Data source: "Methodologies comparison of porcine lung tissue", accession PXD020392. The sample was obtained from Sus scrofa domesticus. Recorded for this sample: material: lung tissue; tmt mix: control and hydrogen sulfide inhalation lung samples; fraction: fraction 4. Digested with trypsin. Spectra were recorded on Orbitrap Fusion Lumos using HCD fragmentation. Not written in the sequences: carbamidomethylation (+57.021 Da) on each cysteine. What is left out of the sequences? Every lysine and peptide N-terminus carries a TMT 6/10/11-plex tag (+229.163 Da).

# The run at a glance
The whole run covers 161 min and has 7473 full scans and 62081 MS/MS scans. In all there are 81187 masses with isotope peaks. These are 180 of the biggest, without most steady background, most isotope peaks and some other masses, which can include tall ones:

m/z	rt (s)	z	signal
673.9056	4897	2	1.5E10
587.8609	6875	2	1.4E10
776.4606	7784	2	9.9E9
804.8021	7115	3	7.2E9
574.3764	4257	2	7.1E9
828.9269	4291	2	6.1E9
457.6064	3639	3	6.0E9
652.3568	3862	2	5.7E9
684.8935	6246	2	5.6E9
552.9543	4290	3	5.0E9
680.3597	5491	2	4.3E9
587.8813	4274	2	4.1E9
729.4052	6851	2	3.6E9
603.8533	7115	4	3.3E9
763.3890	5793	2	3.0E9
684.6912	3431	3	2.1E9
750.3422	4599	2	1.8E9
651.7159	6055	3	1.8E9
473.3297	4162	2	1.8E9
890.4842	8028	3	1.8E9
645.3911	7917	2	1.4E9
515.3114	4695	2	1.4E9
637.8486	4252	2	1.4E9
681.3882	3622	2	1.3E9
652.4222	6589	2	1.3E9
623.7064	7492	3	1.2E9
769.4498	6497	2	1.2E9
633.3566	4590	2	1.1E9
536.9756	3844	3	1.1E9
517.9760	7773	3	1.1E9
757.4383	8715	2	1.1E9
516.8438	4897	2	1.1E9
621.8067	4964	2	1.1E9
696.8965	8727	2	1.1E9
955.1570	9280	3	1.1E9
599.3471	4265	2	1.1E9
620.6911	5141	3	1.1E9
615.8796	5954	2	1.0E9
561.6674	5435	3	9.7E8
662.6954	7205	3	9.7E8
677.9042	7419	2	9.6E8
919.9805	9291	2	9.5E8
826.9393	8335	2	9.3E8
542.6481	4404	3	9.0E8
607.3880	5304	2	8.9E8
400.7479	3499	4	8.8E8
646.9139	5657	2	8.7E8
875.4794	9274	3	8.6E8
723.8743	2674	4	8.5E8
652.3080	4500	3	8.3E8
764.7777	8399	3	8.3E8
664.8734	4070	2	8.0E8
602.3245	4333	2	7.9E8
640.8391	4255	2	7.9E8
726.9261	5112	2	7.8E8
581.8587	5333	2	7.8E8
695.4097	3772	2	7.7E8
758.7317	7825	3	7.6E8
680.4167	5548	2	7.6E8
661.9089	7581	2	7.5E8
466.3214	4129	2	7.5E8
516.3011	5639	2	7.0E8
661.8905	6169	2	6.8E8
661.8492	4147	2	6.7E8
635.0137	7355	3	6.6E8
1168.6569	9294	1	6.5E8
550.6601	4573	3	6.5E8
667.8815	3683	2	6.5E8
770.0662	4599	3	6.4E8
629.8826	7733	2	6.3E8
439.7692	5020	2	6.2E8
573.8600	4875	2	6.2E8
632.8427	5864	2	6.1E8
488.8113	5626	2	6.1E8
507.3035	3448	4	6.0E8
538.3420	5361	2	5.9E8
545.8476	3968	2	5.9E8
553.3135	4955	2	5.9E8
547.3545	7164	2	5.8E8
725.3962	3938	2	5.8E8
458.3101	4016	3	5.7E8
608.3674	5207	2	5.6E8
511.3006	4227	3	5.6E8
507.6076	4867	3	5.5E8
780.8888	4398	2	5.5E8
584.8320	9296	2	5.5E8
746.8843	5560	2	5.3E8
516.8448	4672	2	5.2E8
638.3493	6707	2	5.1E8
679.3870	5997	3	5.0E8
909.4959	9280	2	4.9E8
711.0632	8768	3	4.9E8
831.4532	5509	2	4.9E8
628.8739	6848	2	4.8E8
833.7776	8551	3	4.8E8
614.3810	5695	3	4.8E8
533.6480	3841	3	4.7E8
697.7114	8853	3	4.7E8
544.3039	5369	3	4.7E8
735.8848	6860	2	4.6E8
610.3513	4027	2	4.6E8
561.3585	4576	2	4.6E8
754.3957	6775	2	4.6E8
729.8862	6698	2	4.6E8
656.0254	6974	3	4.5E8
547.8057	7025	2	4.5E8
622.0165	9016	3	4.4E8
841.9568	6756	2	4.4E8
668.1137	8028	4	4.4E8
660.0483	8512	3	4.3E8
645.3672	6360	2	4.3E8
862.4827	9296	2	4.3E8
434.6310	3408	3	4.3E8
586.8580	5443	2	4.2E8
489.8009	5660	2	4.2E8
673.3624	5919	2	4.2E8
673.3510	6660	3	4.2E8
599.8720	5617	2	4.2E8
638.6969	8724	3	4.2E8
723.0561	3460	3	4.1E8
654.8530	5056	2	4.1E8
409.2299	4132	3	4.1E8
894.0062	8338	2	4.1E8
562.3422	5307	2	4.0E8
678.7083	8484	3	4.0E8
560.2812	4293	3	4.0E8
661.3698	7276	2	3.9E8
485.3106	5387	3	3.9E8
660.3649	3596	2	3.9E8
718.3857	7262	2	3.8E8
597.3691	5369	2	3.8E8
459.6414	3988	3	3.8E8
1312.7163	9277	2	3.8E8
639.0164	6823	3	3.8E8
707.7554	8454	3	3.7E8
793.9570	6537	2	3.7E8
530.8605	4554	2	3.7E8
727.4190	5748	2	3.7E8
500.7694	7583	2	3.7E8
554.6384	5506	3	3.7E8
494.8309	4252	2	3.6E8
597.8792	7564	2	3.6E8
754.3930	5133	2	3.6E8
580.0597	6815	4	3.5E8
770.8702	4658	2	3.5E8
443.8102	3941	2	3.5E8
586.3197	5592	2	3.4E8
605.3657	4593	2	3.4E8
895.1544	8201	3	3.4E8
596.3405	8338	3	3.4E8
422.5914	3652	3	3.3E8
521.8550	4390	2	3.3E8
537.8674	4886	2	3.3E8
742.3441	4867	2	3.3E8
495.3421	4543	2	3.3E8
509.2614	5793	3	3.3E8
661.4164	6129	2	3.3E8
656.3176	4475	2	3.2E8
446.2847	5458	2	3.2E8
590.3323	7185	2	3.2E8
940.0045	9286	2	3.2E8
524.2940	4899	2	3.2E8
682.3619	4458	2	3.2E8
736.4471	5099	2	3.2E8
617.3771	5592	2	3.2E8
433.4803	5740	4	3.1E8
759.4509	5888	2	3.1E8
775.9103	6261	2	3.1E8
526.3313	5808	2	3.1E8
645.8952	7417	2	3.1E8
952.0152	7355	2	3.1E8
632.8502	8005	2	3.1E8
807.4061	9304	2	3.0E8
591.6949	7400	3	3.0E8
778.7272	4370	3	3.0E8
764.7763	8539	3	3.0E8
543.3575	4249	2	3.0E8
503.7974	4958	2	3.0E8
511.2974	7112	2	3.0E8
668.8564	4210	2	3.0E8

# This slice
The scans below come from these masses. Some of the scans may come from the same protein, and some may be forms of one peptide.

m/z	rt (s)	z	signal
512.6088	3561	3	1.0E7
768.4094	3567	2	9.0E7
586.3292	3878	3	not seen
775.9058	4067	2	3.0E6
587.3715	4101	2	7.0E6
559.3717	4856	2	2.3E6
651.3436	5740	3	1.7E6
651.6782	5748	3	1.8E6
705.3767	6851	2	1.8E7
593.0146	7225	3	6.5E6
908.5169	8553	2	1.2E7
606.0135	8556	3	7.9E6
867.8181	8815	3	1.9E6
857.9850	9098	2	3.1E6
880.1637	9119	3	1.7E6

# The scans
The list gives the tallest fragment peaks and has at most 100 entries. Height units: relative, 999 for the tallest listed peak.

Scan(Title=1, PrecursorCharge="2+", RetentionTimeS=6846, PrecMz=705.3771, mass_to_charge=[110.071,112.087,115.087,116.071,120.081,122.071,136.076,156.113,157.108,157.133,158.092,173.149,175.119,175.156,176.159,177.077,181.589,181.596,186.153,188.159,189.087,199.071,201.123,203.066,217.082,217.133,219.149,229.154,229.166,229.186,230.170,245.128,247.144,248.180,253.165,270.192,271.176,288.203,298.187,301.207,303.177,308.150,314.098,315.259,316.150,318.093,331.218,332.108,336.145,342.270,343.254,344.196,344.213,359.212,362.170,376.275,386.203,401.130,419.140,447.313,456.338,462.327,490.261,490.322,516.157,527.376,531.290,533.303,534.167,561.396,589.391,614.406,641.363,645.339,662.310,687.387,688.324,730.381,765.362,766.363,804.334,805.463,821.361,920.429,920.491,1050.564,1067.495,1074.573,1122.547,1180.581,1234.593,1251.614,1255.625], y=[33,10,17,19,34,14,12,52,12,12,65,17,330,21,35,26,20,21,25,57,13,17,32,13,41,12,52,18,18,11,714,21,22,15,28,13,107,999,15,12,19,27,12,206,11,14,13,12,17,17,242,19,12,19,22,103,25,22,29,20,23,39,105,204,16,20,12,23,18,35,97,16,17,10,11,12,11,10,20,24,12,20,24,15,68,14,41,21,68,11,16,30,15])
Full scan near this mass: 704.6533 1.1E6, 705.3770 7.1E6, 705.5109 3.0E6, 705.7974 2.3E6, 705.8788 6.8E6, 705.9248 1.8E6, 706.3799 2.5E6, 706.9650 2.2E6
Peaks accounted for: 175.12: y(1), 288.20: y(2), 490.26: y(4), 821.36: y(7), 920.43: y(8), 1067.50: y(9), 343.25: b(1), 490.32: b(2), 589.39: b(3), 805.46: b(5), 920.49: b(6), 1122.55: b(8), 157.11: y(1)-18, 158.09: y(1)-17, 270.19: y(2)-18, 271.18: y(2)-17, 386.20: y(3)-17, 688.32: y(6)-18, 804.33: y(7)-17, 315.26: a(1), 462.33: a(2), 561.40: a(3), 189.09: internal-DT-28, 199.07: internal-DT-18, 203.07: internal-DS, 217.08: internal-DT, 219.15: internal-FV-28, 247.14: internal-FV, 314.10: internal-DTD-18, 316.15: internal-VDT, 318.09: internal-DSD, 332.11: internal-DTD, 362.17: internal-FVD, 419.14: internal-DTDS, 112.09: imm. R-17, 120.08: imm. F, 230.17: intact tag
Putative peptide: IFVDTDSDIR
Confidence: 99%
Next best: n/a
Protein: Uridine-cytidine kinase (A0A480TC04)

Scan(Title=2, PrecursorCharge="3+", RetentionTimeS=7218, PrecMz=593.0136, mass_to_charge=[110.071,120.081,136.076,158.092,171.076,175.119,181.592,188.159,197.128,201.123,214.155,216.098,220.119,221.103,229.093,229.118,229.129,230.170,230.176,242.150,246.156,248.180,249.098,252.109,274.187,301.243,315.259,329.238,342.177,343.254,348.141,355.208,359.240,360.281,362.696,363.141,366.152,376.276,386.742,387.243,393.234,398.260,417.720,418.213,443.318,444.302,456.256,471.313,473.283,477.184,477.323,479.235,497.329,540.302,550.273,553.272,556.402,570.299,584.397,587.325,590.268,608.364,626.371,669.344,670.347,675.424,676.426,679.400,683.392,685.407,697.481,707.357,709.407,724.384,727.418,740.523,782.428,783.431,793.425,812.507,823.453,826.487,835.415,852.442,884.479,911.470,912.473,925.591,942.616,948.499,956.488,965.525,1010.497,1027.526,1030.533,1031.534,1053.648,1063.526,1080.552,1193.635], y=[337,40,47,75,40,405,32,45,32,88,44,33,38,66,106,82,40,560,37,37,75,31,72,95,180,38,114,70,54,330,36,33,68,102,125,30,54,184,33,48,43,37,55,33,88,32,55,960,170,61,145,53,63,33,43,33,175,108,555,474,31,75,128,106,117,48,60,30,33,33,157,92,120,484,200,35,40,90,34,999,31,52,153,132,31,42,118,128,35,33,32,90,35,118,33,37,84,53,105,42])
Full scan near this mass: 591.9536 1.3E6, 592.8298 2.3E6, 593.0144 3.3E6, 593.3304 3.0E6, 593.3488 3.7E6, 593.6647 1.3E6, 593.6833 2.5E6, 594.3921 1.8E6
Peaks accounted for: 175.12: y(1), 246.16: y(2), 359.24: y(3), 473.28: y(4), 587.33: y(5), 724.38: y(6), 362.70: y(6)^2, 852.44: y(7), 965.53: y(8), 1080.55: y(9), 1193.64: y(10), 343.25: b(1), 471.31: b(2), 584.40: b(3), 697.48: b(4), 812.51: b(5), 925.59: b(6), 1053.65: b(7), 158.09: y(1)-17, 229.13: y(2)-17, 456.26: y(4)-17, 570.30: y(5)-17, 707.36: y(6)-17, 835.42: y(7)-17, 418.21: y(7)-17^2, 948.50: y(8)-17, 1063.53: y(9)-17, 315.26: a(1), 443.32: a(2), 556.40: a(3), 201.12: internal-LD-28, 214.16: internal-QI-28, 229.09: internal-NN, 229.12: internal-LD, 242.15: internal-QI, 252.11: internal-HN, 342.18: internal-NNL, 366.15: internal-HNN, 479.24: internal-HNNL, 110.07: imm. H, 230.17: intact tag
Putative peptide: LQILDLQHNNLAR
Confidence: 99%
Next best: n/a
Protein: Toll-like receptor 3 (TLR3, A0A0B8RT27)

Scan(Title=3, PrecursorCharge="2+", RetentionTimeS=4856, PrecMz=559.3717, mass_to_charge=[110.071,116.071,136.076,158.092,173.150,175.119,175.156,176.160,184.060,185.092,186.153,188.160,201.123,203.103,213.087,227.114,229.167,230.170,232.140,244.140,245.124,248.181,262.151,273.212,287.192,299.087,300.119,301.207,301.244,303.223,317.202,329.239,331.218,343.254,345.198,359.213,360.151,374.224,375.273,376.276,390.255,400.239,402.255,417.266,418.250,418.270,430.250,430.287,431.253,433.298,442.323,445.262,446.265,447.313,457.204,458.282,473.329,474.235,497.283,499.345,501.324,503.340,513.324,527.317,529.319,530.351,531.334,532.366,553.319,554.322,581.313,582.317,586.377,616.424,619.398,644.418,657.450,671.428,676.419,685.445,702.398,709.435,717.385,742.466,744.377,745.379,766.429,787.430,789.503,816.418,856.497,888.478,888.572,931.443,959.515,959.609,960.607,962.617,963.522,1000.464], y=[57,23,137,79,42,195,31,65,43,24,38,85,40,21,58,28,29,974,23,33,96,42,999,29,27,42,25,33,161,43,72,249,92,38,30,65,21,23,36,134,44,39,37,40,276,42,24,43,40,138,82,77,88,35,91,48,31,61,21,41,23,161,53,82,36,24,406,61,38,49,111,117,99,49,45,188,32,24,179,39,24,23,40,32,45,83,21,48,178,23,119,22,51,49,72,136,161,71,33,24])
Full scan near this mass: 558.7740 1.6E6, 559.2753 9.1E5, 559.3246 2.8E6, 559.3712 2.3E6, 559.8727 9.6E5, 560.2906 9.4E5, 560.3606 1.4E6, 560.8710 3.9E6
Peaks accounted for: 376.28: y(1), 433.30: y(2), 532.37: y(3), 619.40: y(4), 676.42: y(5), 789.50: y(6), 329.24: b(1), 442.32: b(2), 499.35: b(3), 586.38: b(4), 685.45: b(5), 742.47: b(6), 301.24: a(1), 657.45: a(5), 230.17: intact tag
Putative peptide: VIGSVGK
Confidence: 99%
Next best: n/a
Protein: Integrator complex subunit 6 (INTS6, A0A8D0YX87)
Looks chimeric with: TSLIPDSR [z=2] - 175.12: y(1), 262.15: y(2), 418.25: b(2), 531.33: b(3), 644.42: b(4), 787.43: y(7), 856.50: b(6)

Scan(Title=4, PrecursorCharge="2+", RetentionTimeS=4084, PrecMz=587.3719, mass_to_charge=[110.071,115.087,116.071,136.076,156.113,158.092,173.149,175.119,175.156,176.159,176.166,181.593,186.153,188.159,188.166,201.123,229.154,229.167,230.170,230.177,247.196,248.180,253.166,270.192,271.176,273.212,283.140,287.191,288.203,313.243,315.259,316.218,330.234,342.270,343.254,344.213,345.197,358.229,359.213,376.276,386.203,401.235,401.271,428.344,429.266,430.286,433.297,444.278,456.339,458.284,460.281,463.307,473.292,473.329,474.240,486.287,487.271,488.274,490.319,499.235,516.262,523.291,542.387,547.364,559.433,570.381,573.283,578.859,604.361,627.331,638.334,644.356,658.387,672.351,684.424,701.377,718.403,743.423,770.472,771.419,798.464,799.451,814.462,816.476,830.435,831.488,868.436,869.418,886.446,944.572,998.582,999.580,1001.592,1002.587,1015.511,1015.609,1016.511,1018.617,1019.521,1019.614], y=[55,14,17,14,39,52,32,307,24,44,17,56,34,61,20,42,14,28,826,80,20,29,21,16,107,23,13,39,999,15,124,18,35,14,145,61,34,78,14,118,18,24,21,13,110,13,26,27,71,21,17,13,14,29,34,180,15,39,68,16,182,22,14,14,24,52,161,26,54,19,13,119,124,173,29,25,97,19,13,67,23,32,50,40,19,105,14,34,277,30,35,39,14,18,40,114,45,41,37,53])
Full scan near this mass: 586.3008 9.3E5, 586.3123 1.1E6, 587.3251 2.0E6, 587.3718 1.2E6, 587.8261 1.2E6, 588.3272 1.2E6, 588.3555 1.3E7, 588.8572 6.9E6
Peaks accounted for: 376.28: y(1), 433.30: y(2), 831.49: y(6), 343.25: b(1), 490.32: b(2), 684.42: b(4), 798.46: b(6), 473.29: y(3)-17, 814.46: y(6)-17, 315.26: a(1), 770.47: a(6), 578.86: p-17^2, 230.17: intact tag
Putative peptide: IFPPGGK
Confidence: 55%
Next best: n/a
Protein: NADH dehydrogenase [ubiquinone] 1 alpha subcomplex assembly factor 4 (NDUFAF4, A0A8D2CI43), if the peptide is right
Looks chimeric with: NGDGVVDIR [z=2] - 175.12: y(1), 288.20: y(2), 401.24: b(2), 516.26: b(3), 573.28: b(4), 658.39: y(6), 672.35: b(5), 771.42: b(6), 830.44: y(8), 886.45: b(7)

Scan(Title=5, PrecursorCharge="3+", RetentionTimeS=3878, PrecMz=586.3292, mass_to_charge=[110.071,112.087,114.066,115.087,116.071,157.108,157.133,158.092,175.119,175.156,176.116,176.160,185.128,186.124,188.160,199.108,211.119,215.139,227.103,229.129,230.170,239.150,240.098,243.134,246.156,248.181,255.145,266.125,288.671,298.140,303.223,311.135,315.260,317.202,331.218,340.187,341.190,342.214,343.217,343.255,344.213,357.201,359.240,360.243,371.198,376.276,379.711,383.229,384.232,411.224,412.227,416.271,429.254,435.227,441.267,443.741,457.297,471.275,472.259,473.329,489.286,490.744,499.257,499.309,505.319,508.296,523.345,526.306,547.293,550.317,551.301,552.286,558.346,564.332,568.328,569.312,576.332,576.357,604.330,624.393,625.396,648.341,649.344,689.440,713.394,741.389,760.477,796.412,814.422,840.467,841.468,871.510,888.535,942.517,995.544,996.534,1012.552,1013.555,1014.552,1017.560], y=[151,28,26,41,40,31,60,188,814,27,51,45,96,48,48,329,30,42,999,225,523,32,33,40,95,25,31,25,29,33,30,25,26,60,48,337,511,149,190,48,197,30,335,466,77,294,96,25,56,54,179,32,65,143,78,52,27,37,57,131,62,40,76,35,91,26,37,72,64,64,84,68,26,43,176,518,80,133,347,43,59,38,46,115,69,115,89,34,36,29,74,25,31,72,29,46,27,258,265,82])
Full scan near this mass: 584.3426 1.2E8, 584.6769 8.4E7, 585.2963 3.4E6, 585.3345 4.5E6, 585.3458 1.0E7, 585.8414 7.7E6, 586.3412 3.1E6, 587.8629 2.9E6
Peaks accounted for: 376.28: y(1), 505.32: y(2), 576.36: y(3), 689.44: y(4), 760.48: y(5), 888.54: y(6), 344.21: b(1), 441.27: b(2), 604.33: b(3), 741.39: b(4), 371.20: b(4)^2, 435.23: b(5)^2, 499.26: b(6)^2, 558.35: y(3)-18, 871.51: y(6)-17, 568.33: y(8)-18^2, 490.74: b(6)-17^2, 576.33: a(3), 713.39: a(4), 110.07: imm. H, 230.17: intact tag
Putative peptide: NPYHQQALAEK
Confidence: 99%
Next best: n/a
Protein: Gem nuclear organelle associated protein 4 (GEMIN4, A0A287BKG3)

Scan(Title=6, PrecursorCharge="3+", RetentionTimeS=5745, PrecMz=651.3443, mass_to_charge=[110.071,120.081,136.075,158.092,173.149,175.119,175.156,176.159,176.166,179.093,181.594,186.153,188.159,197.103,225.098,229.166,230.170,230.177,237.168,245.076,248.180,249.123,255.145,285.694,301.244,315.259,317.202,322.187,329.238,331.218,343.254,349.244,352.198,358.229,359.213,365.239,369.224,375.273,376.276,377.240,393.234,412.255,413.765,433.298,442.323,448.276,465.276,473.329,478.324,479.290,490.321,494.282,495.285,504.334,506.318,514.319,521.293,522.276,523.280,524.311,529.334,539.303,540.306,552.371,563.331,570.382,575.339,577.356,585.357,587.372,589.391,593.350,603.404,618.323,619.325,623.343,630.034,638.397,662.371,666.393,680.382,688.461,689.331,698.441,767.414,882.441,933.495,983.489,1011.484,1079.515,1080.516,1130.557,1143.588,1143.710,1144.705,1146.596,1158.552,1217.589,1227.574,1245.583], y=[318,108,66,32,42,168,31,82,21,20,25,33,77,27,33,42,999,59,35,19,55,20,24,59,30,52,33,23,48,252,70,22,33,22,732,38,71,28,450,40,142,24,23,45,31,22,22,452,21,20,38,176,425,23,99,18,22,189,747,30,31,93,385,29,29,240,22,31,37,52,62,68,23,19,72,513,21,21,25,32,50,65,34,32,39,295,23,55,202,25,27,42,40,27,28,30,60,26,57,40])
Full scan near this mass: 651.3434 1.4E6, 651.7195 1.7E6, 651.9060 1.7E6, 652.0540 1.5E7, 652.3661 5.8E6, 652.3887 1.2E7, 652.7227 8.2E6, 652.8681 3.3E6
Peaks accounted for: 376.28: y(1), 473.33: y(2), 237.17: y(2)^2, 570.38: y(3), 285.69: y(3)^2, 393.23: b(1), 506.32: b(2), 593.35: b(3), 680.38: b(4), 767.41: b(5), 882.44: b(6), 1011.48: b(7), 1158.55: b(8), 1245.58: b(9), 552.37: y(3)-18, 575.34: b(3)-18, 662.37: b(4)-18, 1227.57: b(9)-18, 365.24: a(1), 478.32: a(2), 983.49: a(7), 1130.56: a(8), 1217.59: a(9), 110.07: imm. H, 120.08: imm. F, 136.08: imm. Y, 230.17: intact tag
Putative peptide: YLSSSDEFSHPPK
Confidence: 99%
Next best: n/a
Protein: Gem nuclear organelle associated protein 4 (GEMIN4, A0A287BKG3)
Looks chimeric with: VQGALLNK [z=2] - 490.32: y(2), 514.32: b(3), 585.36: b(4), 603.40: y(3), 698.44: b(5)

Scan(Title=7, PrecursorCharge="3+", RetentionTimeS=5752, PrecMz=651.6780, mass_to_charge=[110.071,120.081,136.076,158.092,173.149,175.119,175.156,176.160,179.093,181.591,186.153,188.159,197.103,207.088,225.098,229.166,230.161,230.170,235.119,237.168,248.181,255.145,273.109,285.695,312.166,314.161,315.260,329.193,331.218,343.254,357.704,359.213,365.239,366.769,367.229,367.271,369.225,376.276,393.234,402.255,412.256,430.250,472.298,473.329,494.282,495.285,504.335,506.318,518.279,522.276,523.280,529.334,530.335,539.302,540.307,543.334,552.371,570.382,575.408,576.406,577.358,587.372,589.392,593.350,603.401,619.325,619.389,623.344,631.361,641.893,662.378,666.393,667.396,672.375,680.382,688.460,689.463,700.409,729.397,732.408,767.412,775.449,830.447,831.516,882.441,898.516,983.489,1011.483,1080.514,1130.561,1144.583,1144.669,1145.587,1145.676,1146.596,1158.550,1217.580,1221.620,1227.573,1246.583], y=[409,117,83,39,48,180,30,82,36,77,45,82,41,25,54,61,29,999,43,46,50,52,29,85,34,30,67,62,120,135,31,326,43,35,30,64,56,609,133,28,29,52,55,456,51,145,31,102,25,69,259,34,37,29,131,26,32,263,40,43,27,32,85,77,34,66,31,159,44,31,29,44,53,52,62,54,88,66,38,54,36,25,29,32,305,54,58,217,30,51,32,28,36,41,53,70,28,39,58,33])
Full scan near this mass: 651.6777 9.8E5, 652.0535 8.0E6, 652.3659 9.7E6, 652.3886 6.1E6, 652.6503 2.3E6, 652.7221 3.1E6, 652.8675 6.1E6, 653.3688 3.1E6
Peaks accounted for: 376.28: y(1), 473.33: y(2), 237.17: y(2)^2, 570.38: y(3), 285.70: y(3)^2, 393.23: b(1), 506.32: b(2), 593.35: b(3), 680.38: b(4), 767.41: b(5), 882.44: b(6), 1011.48: b(7), 1158.55: b(8), 552.37: y(3)-18, 1227.57: b(9)-18, 365.24: a(1), 983.49: a(7), 1130.56: a(8), 110.07: imm. H, 120.08: imm. F, 136.08: imm. Y, 230.17: intact tag
Putative peptide: YLSSSDEFSHPPK selected as M+1
Confidence: 99%
Next best: n/a
Protein: Gem nuclear organelle associated protein 4 (GEMIN4, A0A287BKG3)

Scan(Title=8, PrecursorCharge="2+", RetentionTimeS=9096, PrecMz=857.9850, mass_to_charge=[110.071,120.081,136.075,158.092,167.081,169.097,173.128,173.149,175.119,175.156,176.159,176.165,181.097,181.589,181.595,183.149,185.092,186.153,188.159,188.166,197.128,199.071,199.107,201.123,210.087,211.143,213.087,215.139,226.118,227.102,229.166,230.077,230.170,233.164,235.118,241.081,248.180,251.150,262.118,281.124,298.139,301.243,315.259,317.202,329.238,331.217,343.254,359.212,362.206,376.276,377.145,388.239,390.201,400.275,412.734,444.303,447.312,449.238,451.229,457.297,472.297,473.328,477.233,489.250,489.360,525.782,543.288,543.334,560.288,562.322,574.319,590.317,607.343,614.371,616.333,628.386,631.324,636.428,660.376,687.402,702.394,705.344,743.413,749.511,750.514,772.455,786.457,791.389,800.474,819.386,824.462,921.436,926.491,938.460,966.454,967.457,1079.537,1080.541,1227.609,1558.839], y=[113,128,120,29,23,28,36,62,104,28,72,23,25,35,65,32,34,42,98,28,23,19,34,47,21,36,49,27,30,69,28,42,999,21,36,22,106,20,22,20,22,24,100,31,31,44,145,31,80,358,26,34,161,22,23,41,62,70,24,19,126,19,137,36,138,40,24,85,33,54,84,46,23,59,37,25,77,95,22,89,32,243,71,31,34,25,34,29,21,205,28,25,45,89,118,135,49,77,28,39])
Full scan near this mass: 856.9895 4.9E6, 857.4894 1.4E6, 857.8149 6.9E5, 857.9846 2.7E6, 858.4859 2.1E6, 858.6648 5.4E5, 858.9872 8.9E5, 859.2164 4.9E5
Peaks accounted for: 376.28: y(1), 489.36: y(2), 636.43: y(3), 749.51: y(4), 390.20: b(1), 477.23: b(2), 590.32: b(3), 705.34: b(4), 819.39: b(5), 966.45: b(6), 1079.54: b(7), 362.21: a(1), 449.24: a(2), 562.32: a(3), 791.39: a(5), 938.46: a(6), 377.15: internal-DNF, 120.08: imm. F, 230.17: intact tag, 967.46: b(6) M+1
Putative peptide: CSIDNFIFIK
Confidence: 99%
Next best: n/a
Protein: Protein kinase C delta type (PRKCD, A0A0B8RZ89)

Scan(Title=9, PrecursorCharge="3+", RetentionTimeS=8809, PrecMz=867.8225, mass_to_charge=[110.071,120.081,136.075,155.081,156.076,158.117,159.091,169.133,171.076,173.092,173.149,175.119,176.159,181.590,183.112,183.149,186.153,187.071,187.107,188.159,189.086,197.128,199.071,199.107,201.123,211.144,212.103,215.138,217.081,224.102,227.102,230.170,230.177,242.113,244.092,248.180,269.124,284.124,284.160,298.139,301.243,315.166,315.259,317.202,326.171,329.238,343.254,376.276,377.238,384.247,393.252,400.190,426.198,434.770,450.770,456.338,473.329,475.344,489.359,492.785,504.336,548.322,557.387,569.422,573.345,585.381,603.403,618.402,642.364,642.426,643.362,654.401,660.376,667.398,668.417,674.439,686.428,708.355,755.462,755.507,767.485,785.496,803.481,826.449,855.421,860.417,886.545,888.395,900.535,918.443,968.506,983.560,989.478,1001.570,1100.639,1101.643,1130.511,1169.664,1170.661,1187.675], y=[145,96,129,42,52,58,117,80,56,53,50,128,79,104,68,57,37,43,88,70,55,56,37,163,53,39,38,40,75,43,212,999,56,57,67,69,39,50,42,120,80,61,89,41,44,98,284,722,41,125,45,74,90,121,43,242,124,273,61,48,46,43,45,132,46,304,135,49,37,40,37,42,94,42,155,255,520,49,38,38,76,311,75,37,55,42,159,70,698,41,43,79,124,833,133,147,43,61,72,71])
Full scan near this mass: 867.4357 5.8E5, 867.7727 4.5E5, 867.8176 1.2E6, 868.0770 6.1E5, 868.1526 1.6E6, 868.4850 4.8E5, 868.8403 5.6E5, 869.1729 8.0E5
Peaks accounted for: 376.28: y(1), 475.34: y(2), 603.40: y(3), 674.44: y(4), 803.48: y(5), 900.54: y(6), 450.77: y(6)^2, 343.25: b(1), 456.34: b(2), 585.38: b(3), 686.43: b(4), 785.50: b(5), 886.55: b(6), 1001.57: b(7), 1100.64: b(8), 1187.68: b(9), 668.42: b(4)-18, 767.49: b(5)-18, 983.56: b(7)-18, 1169.66: b(9)-18, 315.26: a(1), 557.39: a(3), 155.08: internal-TA-18, 169.13: internal-VP-28, 171.08: internal-ST-18, 173.09: internal-TA, 183.11: internal-TV-18, 187.07: internal-AD, 187.11: internal-VS, 189.09: internal-ST, 197.13: internal-VP, 199.07: internal-TD-18, 199.11: internal-PE-28, 201.12: internal-TV, 217.08: internal-TD, 227.10: internal-PE, 244.09: internal-ADG, 298.14: internal-PEA, 326.17: internal-VPE, 426.20: internal-PEAQ, 230.17: intact tag, 1101.64: b(8) M+1, 1170.66: b(9)-18 M+1
Putative peptide: LLETVTDVSTADGAVPEAQVK
Confidence: 99%
Next best: n/a
Protein: Gem nuclear organelle associated protein 4 (GEMIN4, A0A287BKG3)
Looks chimeric with: VPVEPISDEDWHLFCGDK [z=3] - 548.32: y(3), 654.40: b(4), 708.36: y(4), 855.42: y(5), 968.51: y(6)

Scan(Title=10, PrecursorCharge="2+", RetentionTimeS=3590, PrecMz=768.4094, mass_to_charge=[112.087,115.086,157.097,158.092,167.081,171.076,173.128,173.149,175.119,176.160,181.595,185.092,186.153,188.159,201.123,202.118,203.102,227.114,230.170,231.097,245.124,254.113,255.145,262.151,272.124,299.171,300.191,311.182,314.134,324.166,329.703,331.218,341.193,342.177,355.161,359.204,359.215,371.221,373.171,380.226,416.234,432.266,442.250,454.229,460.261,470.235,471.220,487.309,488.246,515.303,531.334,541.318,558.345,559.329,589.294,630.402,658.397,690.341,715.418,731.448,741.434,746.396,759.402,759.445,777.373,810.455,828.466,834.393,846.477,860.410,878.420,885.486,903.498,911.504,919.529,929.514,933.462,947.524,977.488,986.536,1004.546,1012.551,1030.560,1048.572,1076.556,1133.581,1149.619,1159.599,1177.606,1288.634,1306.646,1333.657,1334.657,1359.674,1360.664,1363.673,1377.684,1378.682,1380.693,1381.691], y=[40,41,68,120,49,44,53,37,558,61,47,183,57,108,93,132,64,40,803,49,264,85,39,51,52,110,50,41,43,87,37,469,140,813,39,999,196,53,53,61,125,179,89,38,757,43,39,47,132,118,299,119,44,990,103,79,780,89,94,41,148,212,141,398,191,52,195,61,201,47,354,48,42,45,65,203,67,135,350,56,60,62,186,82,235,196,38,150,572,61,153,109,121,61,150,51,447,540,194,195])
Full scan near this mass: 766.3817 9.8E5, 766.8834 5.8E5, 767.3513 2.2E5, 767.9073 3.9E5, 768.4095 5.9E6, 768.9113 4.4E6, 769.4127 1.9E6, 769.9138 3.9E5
Peaks accounted for: 175.12: y(1), 262.15: y(2), 359.20: y(3), 488.25: y(4), 589.29: y(5), 690.34: y(6), 777.37: y(7), 878.42: y(8), 977.49: y(9), 1076.56: y(10), 359.22: b(1), 460.26: b(2), 559.33: b(3), 658.40: b(4), 759.45: b(5), 846.48: b(6), 947.52: b(7), 1048.57: b(8), 1177.61: b(9), 158.09: y(1)-17, 245.12: y(2)-17, 341.19: y(3)-18, 342.18: y(3)-17, 470.24: y(4)-18, 471.22: y(4)-17, 860.41: y(8)-18, 442.25: b(2)-18, 541.32: b(3)-18, 741.43: b(5)-18, 828.47: b(6)-18, 929.51: b(7)-18, 1030.56: b(8)-18, 1159.60: b(9)-18, 331.22: a(1), 432.27: a(2), 531.33: a(3), 630.40: a(4), 731.45: a(5), 919.53: a(7), 1149.62: a(9), 759.40: p-18^2, 157.10: internal-PS-28, 167.08: internal-PS-18, 173.13: internal-TV-28, 185.09: internal-PS, 201.12: internal-TV, 203.10: internal-TT, 231.10: internal-TE, 300.19: internal-TVV, 314.13: internal-EPS, 112.09: imm. R-17, 230.17: intact tag
Putative peptide: ETVVTSTTEPSR
Confidence: 99%
Next best: n/a
Protein: PRKCSH beta subunit of glucosidase II (PRKCSH, A0A8D1B299)

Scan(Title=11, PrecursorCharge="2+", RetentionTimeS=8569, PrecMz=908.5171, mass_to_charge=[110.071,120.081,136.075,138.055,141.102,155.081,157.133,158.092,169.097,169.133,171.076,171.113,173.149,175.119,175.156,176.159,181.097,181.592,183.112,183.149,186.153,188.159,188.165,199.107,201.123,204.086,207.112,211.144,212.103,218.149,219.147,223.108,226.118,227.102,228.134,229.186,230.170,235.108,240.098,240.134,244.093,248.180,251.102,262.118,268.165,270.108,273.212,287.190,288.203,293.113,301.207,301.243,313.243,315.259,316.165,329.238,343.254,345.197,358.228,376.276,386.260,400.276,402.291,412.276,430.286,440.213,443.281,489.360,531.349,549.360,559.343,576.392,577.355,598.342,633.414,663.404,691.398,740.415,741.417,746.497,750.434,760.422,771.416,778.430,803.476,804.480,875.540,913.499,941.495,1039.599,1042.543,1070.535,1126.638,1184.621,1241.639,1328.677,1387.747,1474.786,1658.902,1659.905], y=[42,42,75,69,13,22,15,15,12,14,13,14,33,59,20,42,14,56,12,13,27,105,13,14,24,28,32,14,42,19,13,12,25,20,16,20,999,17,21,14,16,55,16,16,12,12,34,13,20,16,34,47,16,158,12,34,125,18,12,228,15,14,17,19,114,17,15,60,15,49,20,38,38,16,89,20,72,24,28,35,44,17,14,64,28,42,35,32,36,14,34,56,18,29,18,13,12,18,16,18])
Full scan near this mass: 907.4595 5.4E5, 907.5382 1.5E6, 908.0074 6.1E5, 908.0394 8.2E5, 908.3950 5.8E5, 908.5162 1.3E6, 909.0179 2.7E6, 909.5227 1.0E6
Peaks accounted for: 376.28: y(1), 489.36: y(2), 576.39: y(3), 633.41: y(4), 746.50: y(5), 875.54: y(6), 343.25: b(1), 430.29: b(2), 577.36: b(3), 691.40: b(4), 778.43: b(5), 941.50: b(6), 1070.54: b(7), 412.28: b(2)-18, 559.34: b(3)-18, 760.42: b(5)-18, 315.26: a(1), 402.29: a(2), 549.36: a(3), 663.40: a(4), 750.43: a(5), 913.50: a(6), 1042.54: a(7), 120.08: imm. F, 136.08: imm. Y, 230.17: intact tag
Putative peptide: ISFNSYELGSLK
Confidence: 99%
Next best: n/a
Protein: Protein kinase C delta type (PRKCD, A0A0B8RZ89)

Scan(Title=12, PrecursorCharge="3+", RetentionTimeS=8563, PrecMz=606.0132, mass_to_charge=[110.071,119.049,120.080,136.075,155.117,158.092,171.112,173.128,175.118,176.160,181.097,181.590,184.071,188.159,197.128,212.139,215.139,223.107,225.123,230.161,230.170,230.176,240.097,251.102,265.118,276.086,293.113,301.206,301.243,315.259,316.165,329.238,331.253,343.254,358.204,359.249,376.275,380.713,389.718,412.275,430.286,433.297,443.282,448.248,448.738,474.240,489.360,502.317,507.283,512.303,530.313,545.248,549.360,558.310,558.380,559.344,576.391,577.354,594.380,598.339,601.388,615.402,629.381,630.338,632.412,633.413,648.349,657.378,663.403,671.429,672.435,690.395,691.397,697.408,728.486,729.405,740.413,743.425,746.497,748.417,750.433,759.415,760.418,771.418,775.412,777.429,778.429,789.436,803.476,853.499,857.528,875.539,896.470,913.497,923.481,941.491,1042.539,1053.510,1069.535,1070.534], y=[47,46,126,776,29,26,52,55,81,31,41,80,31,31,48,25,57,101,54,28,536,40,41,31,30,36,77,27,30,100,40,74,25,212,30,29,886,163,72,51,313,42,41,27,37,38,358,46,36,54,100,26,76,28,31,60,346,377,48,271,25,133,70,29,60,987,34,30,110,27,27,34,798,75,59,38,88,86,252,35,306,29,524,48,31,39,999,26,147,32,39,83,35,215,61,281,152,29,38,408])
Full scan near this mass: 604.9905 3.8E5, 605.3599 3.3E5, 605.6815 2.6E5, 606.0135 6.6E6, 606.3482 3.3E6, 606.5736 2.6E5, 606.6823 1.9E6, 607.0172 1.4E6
The same neutral mass as scan 11, in a different charge state and at about the same time. The peaks in common include scan 11's b(6), b(7), y(1), y(2), y(3), y(4), y(5) and y(6).
Peaks accounted for: 376.28: y(1), 489.36: y(2), 576.39: y(3), 633.41: y(4), 746.50: y(5), 875.54: y(6), 343.25: b(1), 430.29: b(2), 577.35: b(3), 691.40: b(4), 778.43: b(5), 941.49: b(6), 1070.53: b(7), 359.25: y(1)-17, 558.38: y(3)-18, 615.40: y(4)-18, 728.49: y(5)-18, 857.53: y(6)-18, 412.28: b(2)-18, 559.34: b(3)-18, 760.42: b(5)-18, 923.48: b(6)-18, 1053.51: b(7)-17, 315.26: a(1), 549.36: a(3), 663.40: a(4), 750.43: a(5), 913.50: a(6), 1042.54: a(7), 171.11: internal-LG, 223.11: internal-SY-28, 251.10: internal-SY, 265.12: internal-YE-28, 293.11: internal-YE, 120.08: imm. F, 136.08: imm. Y, 230.17: intact tag
Putative peptide: ISFNSYELGSLK
Confidence: 99%
Next best: n/a
Protein: Protein kinase C delta type (PRKCD, A0A0B8RZ89)

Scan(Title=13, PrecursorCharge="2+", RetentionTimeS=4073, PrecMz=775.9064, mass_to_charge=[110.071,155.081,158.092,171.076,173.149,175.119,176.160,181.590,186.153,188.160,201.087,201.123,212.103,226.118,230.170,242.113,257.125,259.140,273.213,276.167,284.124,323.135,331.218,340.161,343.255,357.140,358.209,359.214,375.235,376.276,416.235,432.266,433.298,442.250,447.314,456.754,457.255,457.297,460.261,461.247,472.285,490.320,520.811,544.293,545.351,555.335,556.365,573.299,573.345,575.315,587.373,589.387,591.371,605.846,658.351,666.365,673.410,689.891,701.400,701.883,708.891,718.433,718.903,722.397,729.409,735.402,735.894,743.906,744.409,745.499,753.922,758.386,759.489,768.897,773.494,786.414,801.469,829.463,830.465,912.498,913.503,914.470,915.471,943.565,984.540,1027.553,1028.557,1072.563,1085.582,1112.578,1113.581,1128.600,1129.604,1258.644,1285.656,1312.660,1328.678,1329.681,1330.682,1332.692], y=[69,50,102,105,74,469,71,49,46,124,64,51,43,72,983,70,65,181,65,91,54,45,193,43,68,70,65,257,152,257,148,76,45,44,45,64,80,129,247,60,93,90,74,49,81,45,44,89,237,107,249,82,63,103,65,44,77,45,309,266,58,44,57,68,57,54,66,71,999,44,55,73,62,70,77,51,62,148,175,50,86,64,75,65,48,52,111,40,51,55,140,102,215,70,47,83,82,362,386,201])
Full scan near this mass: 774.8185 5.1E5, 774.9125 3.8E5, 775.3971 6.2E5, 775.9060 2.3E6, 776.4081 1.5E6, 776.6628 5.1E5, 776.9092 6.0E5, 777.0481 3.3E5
Peaks accounted for: 175.12: y(1), 276.17: y(2), 375.24: y(3), 575.32: y(5), 359.21: b(1), 460.26: b(2), 573.35: b(3), 701.40: b(4), 829.46: b(5), 158.09: y(1)-17, 259.14: y(2)-17, 358.21: y(3)-17, 658.35: y(6)-64, 786.41: y(7)-64, 914.47: y(8)-64, 1027.55: y(9)-64, 1128.60: y(10)-64, 442.25: b(2)-18, 555.34: b(3)-18, 912.50: b(6)-64, 1112.58: b(8)-64, 331.22: a(1), 432.27: a(2), 545.35: a(3), 673.41: a(4), 801.47: a(5), 743.91: p-64^2, 230.17: intact tag, 915.47: y(8)-64 M+1
Putative peptide: ETLQQM[Oxidation]AEVTR
Confidence: 99%
Next best: n/a
Protein: PRKCSH beta subunit of glucosidase II (PRKCSH, A0A8D1B299)

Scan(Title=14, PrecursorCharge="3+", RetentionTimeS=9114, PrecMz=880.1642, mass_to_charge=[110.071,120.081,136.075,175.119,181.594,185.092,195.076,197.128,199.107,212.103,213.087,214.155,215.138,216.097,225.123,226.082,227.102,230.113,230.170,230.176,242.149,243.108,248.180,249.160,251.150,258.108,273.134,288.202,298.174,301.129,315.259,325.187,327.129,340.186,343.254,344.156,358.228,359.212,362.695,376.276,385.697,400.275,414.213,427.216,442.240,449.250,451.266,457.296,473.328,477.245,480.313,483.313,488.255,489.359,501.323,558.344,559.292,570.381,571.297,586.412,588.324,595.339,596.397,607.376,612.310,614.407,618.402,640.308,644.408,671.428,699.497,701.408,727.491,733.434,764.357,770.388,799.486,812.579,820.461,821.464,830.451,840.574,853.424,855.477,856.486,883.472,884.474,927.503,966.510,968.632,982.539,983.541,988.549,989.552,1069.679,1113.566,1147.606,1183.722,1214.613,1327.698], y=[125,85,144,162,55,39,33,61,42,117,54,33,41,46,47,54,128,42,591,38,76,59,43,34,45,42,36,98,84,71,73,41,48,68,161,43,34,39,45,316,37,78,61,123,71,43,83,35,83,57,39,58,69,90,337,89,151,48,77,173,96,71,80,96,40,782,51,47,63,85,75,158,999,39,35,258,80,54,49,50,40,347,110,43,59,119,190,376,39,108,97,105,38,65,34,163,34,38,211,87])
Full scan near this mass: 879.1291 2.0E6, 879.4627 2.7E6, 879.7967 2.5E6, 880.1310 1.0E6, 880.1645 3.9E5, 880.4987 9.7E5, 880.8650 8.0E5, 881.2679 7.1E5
Peaks accounted for: 175.12: y(1), 288.20: y(2), 451.27: y(3), 588.32: y(4), 701.41: y(5), 830.45: y(6), 927.50: y(7), 1113.57: y(9), 1214.61: y(10), 1327.70: y(11), 343.25: b(1), 400.28: b(2), 501.32: b(3), 614.41: b(4), 727.49: b(5), 840.57: b(6), 968.63: b(7), 1069.68: b(8), 1183.72: b(9), 571.30: y(4)-17, 483.31: b(3)-18, 596.40: b(4)-18, 315.26: a(1), 473.33: a(3), 586.41: a(4), 699.50: a(5), 812.58: a(6), 197.13: internal-TI-18, 199.11: internal-EP-28, 212.10: internal-QT-18, 214.16: internal-IQ-28, 215.14: internal-TI, 216.10: internal-TN, 227.10: internal-EP, 230.11: internal-QT, 242.15: internal-IQ, 243.11: internal-NQ, 251.15: internal-LH, 273.13: internal-HY-28, 301.13: internal-HY, 340.19: internal-PEL, 344.16: internal-QTN, 414.21: internal-LHY, 477.25: internal-PELH, 640.31: internal-PELHY, 110.07: imm. H, 136.08: imm. Y, 230.17: intact tag
Putative peptide: IGTILIQTNQLTGEPELHYLR
Confidence: 99%
Next best: n/a
Protein: Uridine-cytidine kinase (A0A480TC04)
Looks chimeric with: LHDEEIQELQAQIQEQHVQIDMDVSKPDLTAALR [z=5] - 480.31: b(2), 595.34: b(3), 644.41: y(6), 853.42: b(5), 856.49: y(8), 966.51: b(6)

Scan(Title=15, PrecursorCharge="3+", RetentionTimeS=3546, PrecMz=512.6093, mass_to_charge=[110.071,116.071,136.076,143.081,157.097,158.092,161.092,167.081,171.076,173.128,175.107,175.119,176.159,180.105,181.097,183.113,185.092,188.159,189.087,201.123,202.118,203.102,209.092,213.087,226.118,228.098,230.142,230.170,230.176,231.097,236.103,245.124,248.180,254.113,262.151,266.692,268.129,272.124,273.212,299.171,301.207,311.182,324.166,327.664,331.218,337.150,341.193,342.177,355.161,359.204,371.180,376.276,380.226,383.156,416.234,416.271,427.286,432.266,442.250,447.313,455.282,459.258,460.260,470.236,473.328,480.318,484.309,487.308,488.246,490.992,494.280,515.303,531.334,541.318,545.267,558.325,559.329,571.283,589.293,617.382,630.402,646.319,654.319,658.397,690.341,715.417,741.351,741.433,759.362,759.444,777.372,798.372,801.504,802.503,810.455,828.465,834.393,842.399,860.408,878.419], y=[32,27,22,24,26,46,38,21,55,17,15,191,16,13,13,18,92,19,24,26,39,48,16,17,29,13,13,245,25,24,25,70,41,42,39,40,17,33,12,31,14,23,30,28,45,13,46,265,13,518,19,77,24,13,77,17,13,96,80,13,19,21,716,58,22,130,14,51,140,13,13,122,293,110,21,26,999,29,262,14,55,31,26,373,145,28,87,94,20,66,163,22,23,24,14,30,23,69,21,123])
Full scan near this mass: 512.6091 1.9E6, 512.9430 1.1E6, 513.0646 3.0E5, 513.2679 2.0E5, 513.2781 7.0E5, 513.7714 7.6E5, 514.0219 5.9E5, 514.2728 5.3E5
The same neutral mass as scan 10, in a different charge state. Shared peaks include that scan's y(1), y(2), y(3), y(4), y(5), y(6), y(7) and y(8).
Peaks accounted for: 175.12: y(1), 262.15: y(2), 359.20: y(3), 180.11: y(3)^2, 488.25: y(4), 589.29: y(5), 690.34: y(6), 777.37: y(7), 878.42: y(8), 460.26: b(2), 559.33: b(3), 658.40: b(4), 759.44: b(5), 158.09: y(1)-17, 245.12: y(2)-17, 341.19: y(3)-18, 342.18: y(3)-17, 470.24: y(4)-18, 571.28: y(5)-18, 759.36: y(7)-18, 860.41: y(8)-18, 442.25: b(2)-18, 541.32: b(3)-18, 741.43: b(5)-18, 828.47: b(6)-18, 331.22: a(1), 432.27: a(2), 531.33: a(3), 630.40: a(4), 157.10: internal-PS-28, 161.09: internal-TS-28, 167.08: internal-PS-18, 171.08: internal-TS-18, 173.13: internal-TV-28, 175.11: internal-TT-28, 183.11: internal-TV-18, 185.09: internal-PS, 189.09: internal-TS, 201.12: internal-TV, 203.10: internal-TT, 213.09: internal-TE-18, 231.10: internal-TE, 230.17: intact tag
Putative peptide: ETVVTSTTEPSR
Confidence: 99%
Next best: n/a
Protein: PRKCSH beta subunit of glucosidase II (PRKCSH, A0A8D1B299)

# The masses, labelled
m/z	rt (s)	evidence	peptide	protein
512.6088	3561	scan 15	ETVVTSTTEPSR	PRKCSH
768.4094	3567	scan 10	ETVVTSTTEPSR	PRKCSH
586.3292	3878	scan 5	NPYHQQALAEK	GEMIN4
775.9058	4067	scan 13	ETLQQM[Oxidation]AEVTR	PRKCSH
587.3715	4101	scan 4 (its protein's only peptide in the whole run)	IFPPGGK (uncertain)	NDUFAF4, if the peptide is right (rests on one peptide)
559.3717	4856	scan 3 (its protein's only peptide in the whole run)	VIGSVGK	INTS6 (rests on one peptide)
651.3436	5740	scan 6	YLSSSDEFSHPPK	GEMIN4
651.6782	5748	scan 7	YLSSSDEFSHPPK selected as M+1	GEMIN4
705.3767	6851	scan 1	IFVDTDSDIR	Uridine-cytidine kinase (A0A480TC04)
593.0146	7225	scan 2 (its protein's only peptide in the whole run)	LQILDLQHNNLAR	TLR3 (rests on one peptide)
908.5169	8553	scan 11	ISFNSYELGSLK	PRKCD
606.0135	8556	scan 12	ISFNSYELGSLK	PRKCD
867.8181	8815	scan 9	LLETVTDVSTADGAVPEAQVK	GEMIN4
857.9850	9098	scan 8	CSIDNFIFIK	PRKCD
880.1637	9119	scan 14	IGTILIQTNQLTGEPELHYLR	Uridine-cytidine kinase (A0A480TC04)

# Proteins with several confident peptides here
- Scans 1 and 14: 2 peptides of Uridine-cytidine kinase (A0A480TC04). These scans cover residues 274-283 and 470-490 of its 599 residues.
- Scans 5, 6, 7 and 9: 3 peptides of Gem nuclear organelle associated protein 4 (GEMIN4, A0A287BKG3). These scans cover residues 189-201, 282-292 and 458-478 of its 1059 residues.
- Scans 8, 11 and 12: 2 peptides of Protein kinase C delta type (PRKCD, A0A0B8RZ89). These scans cover residues 7-18 and 344-353 of its 676 residues.
- Scans 10, 13 and 15: 2 peptides of PRKCSH beta subunit of glucosidase II (PRKCSH, A0A8D1B299). These scans cover residues 124-134 and 523-534 of its 563 residues.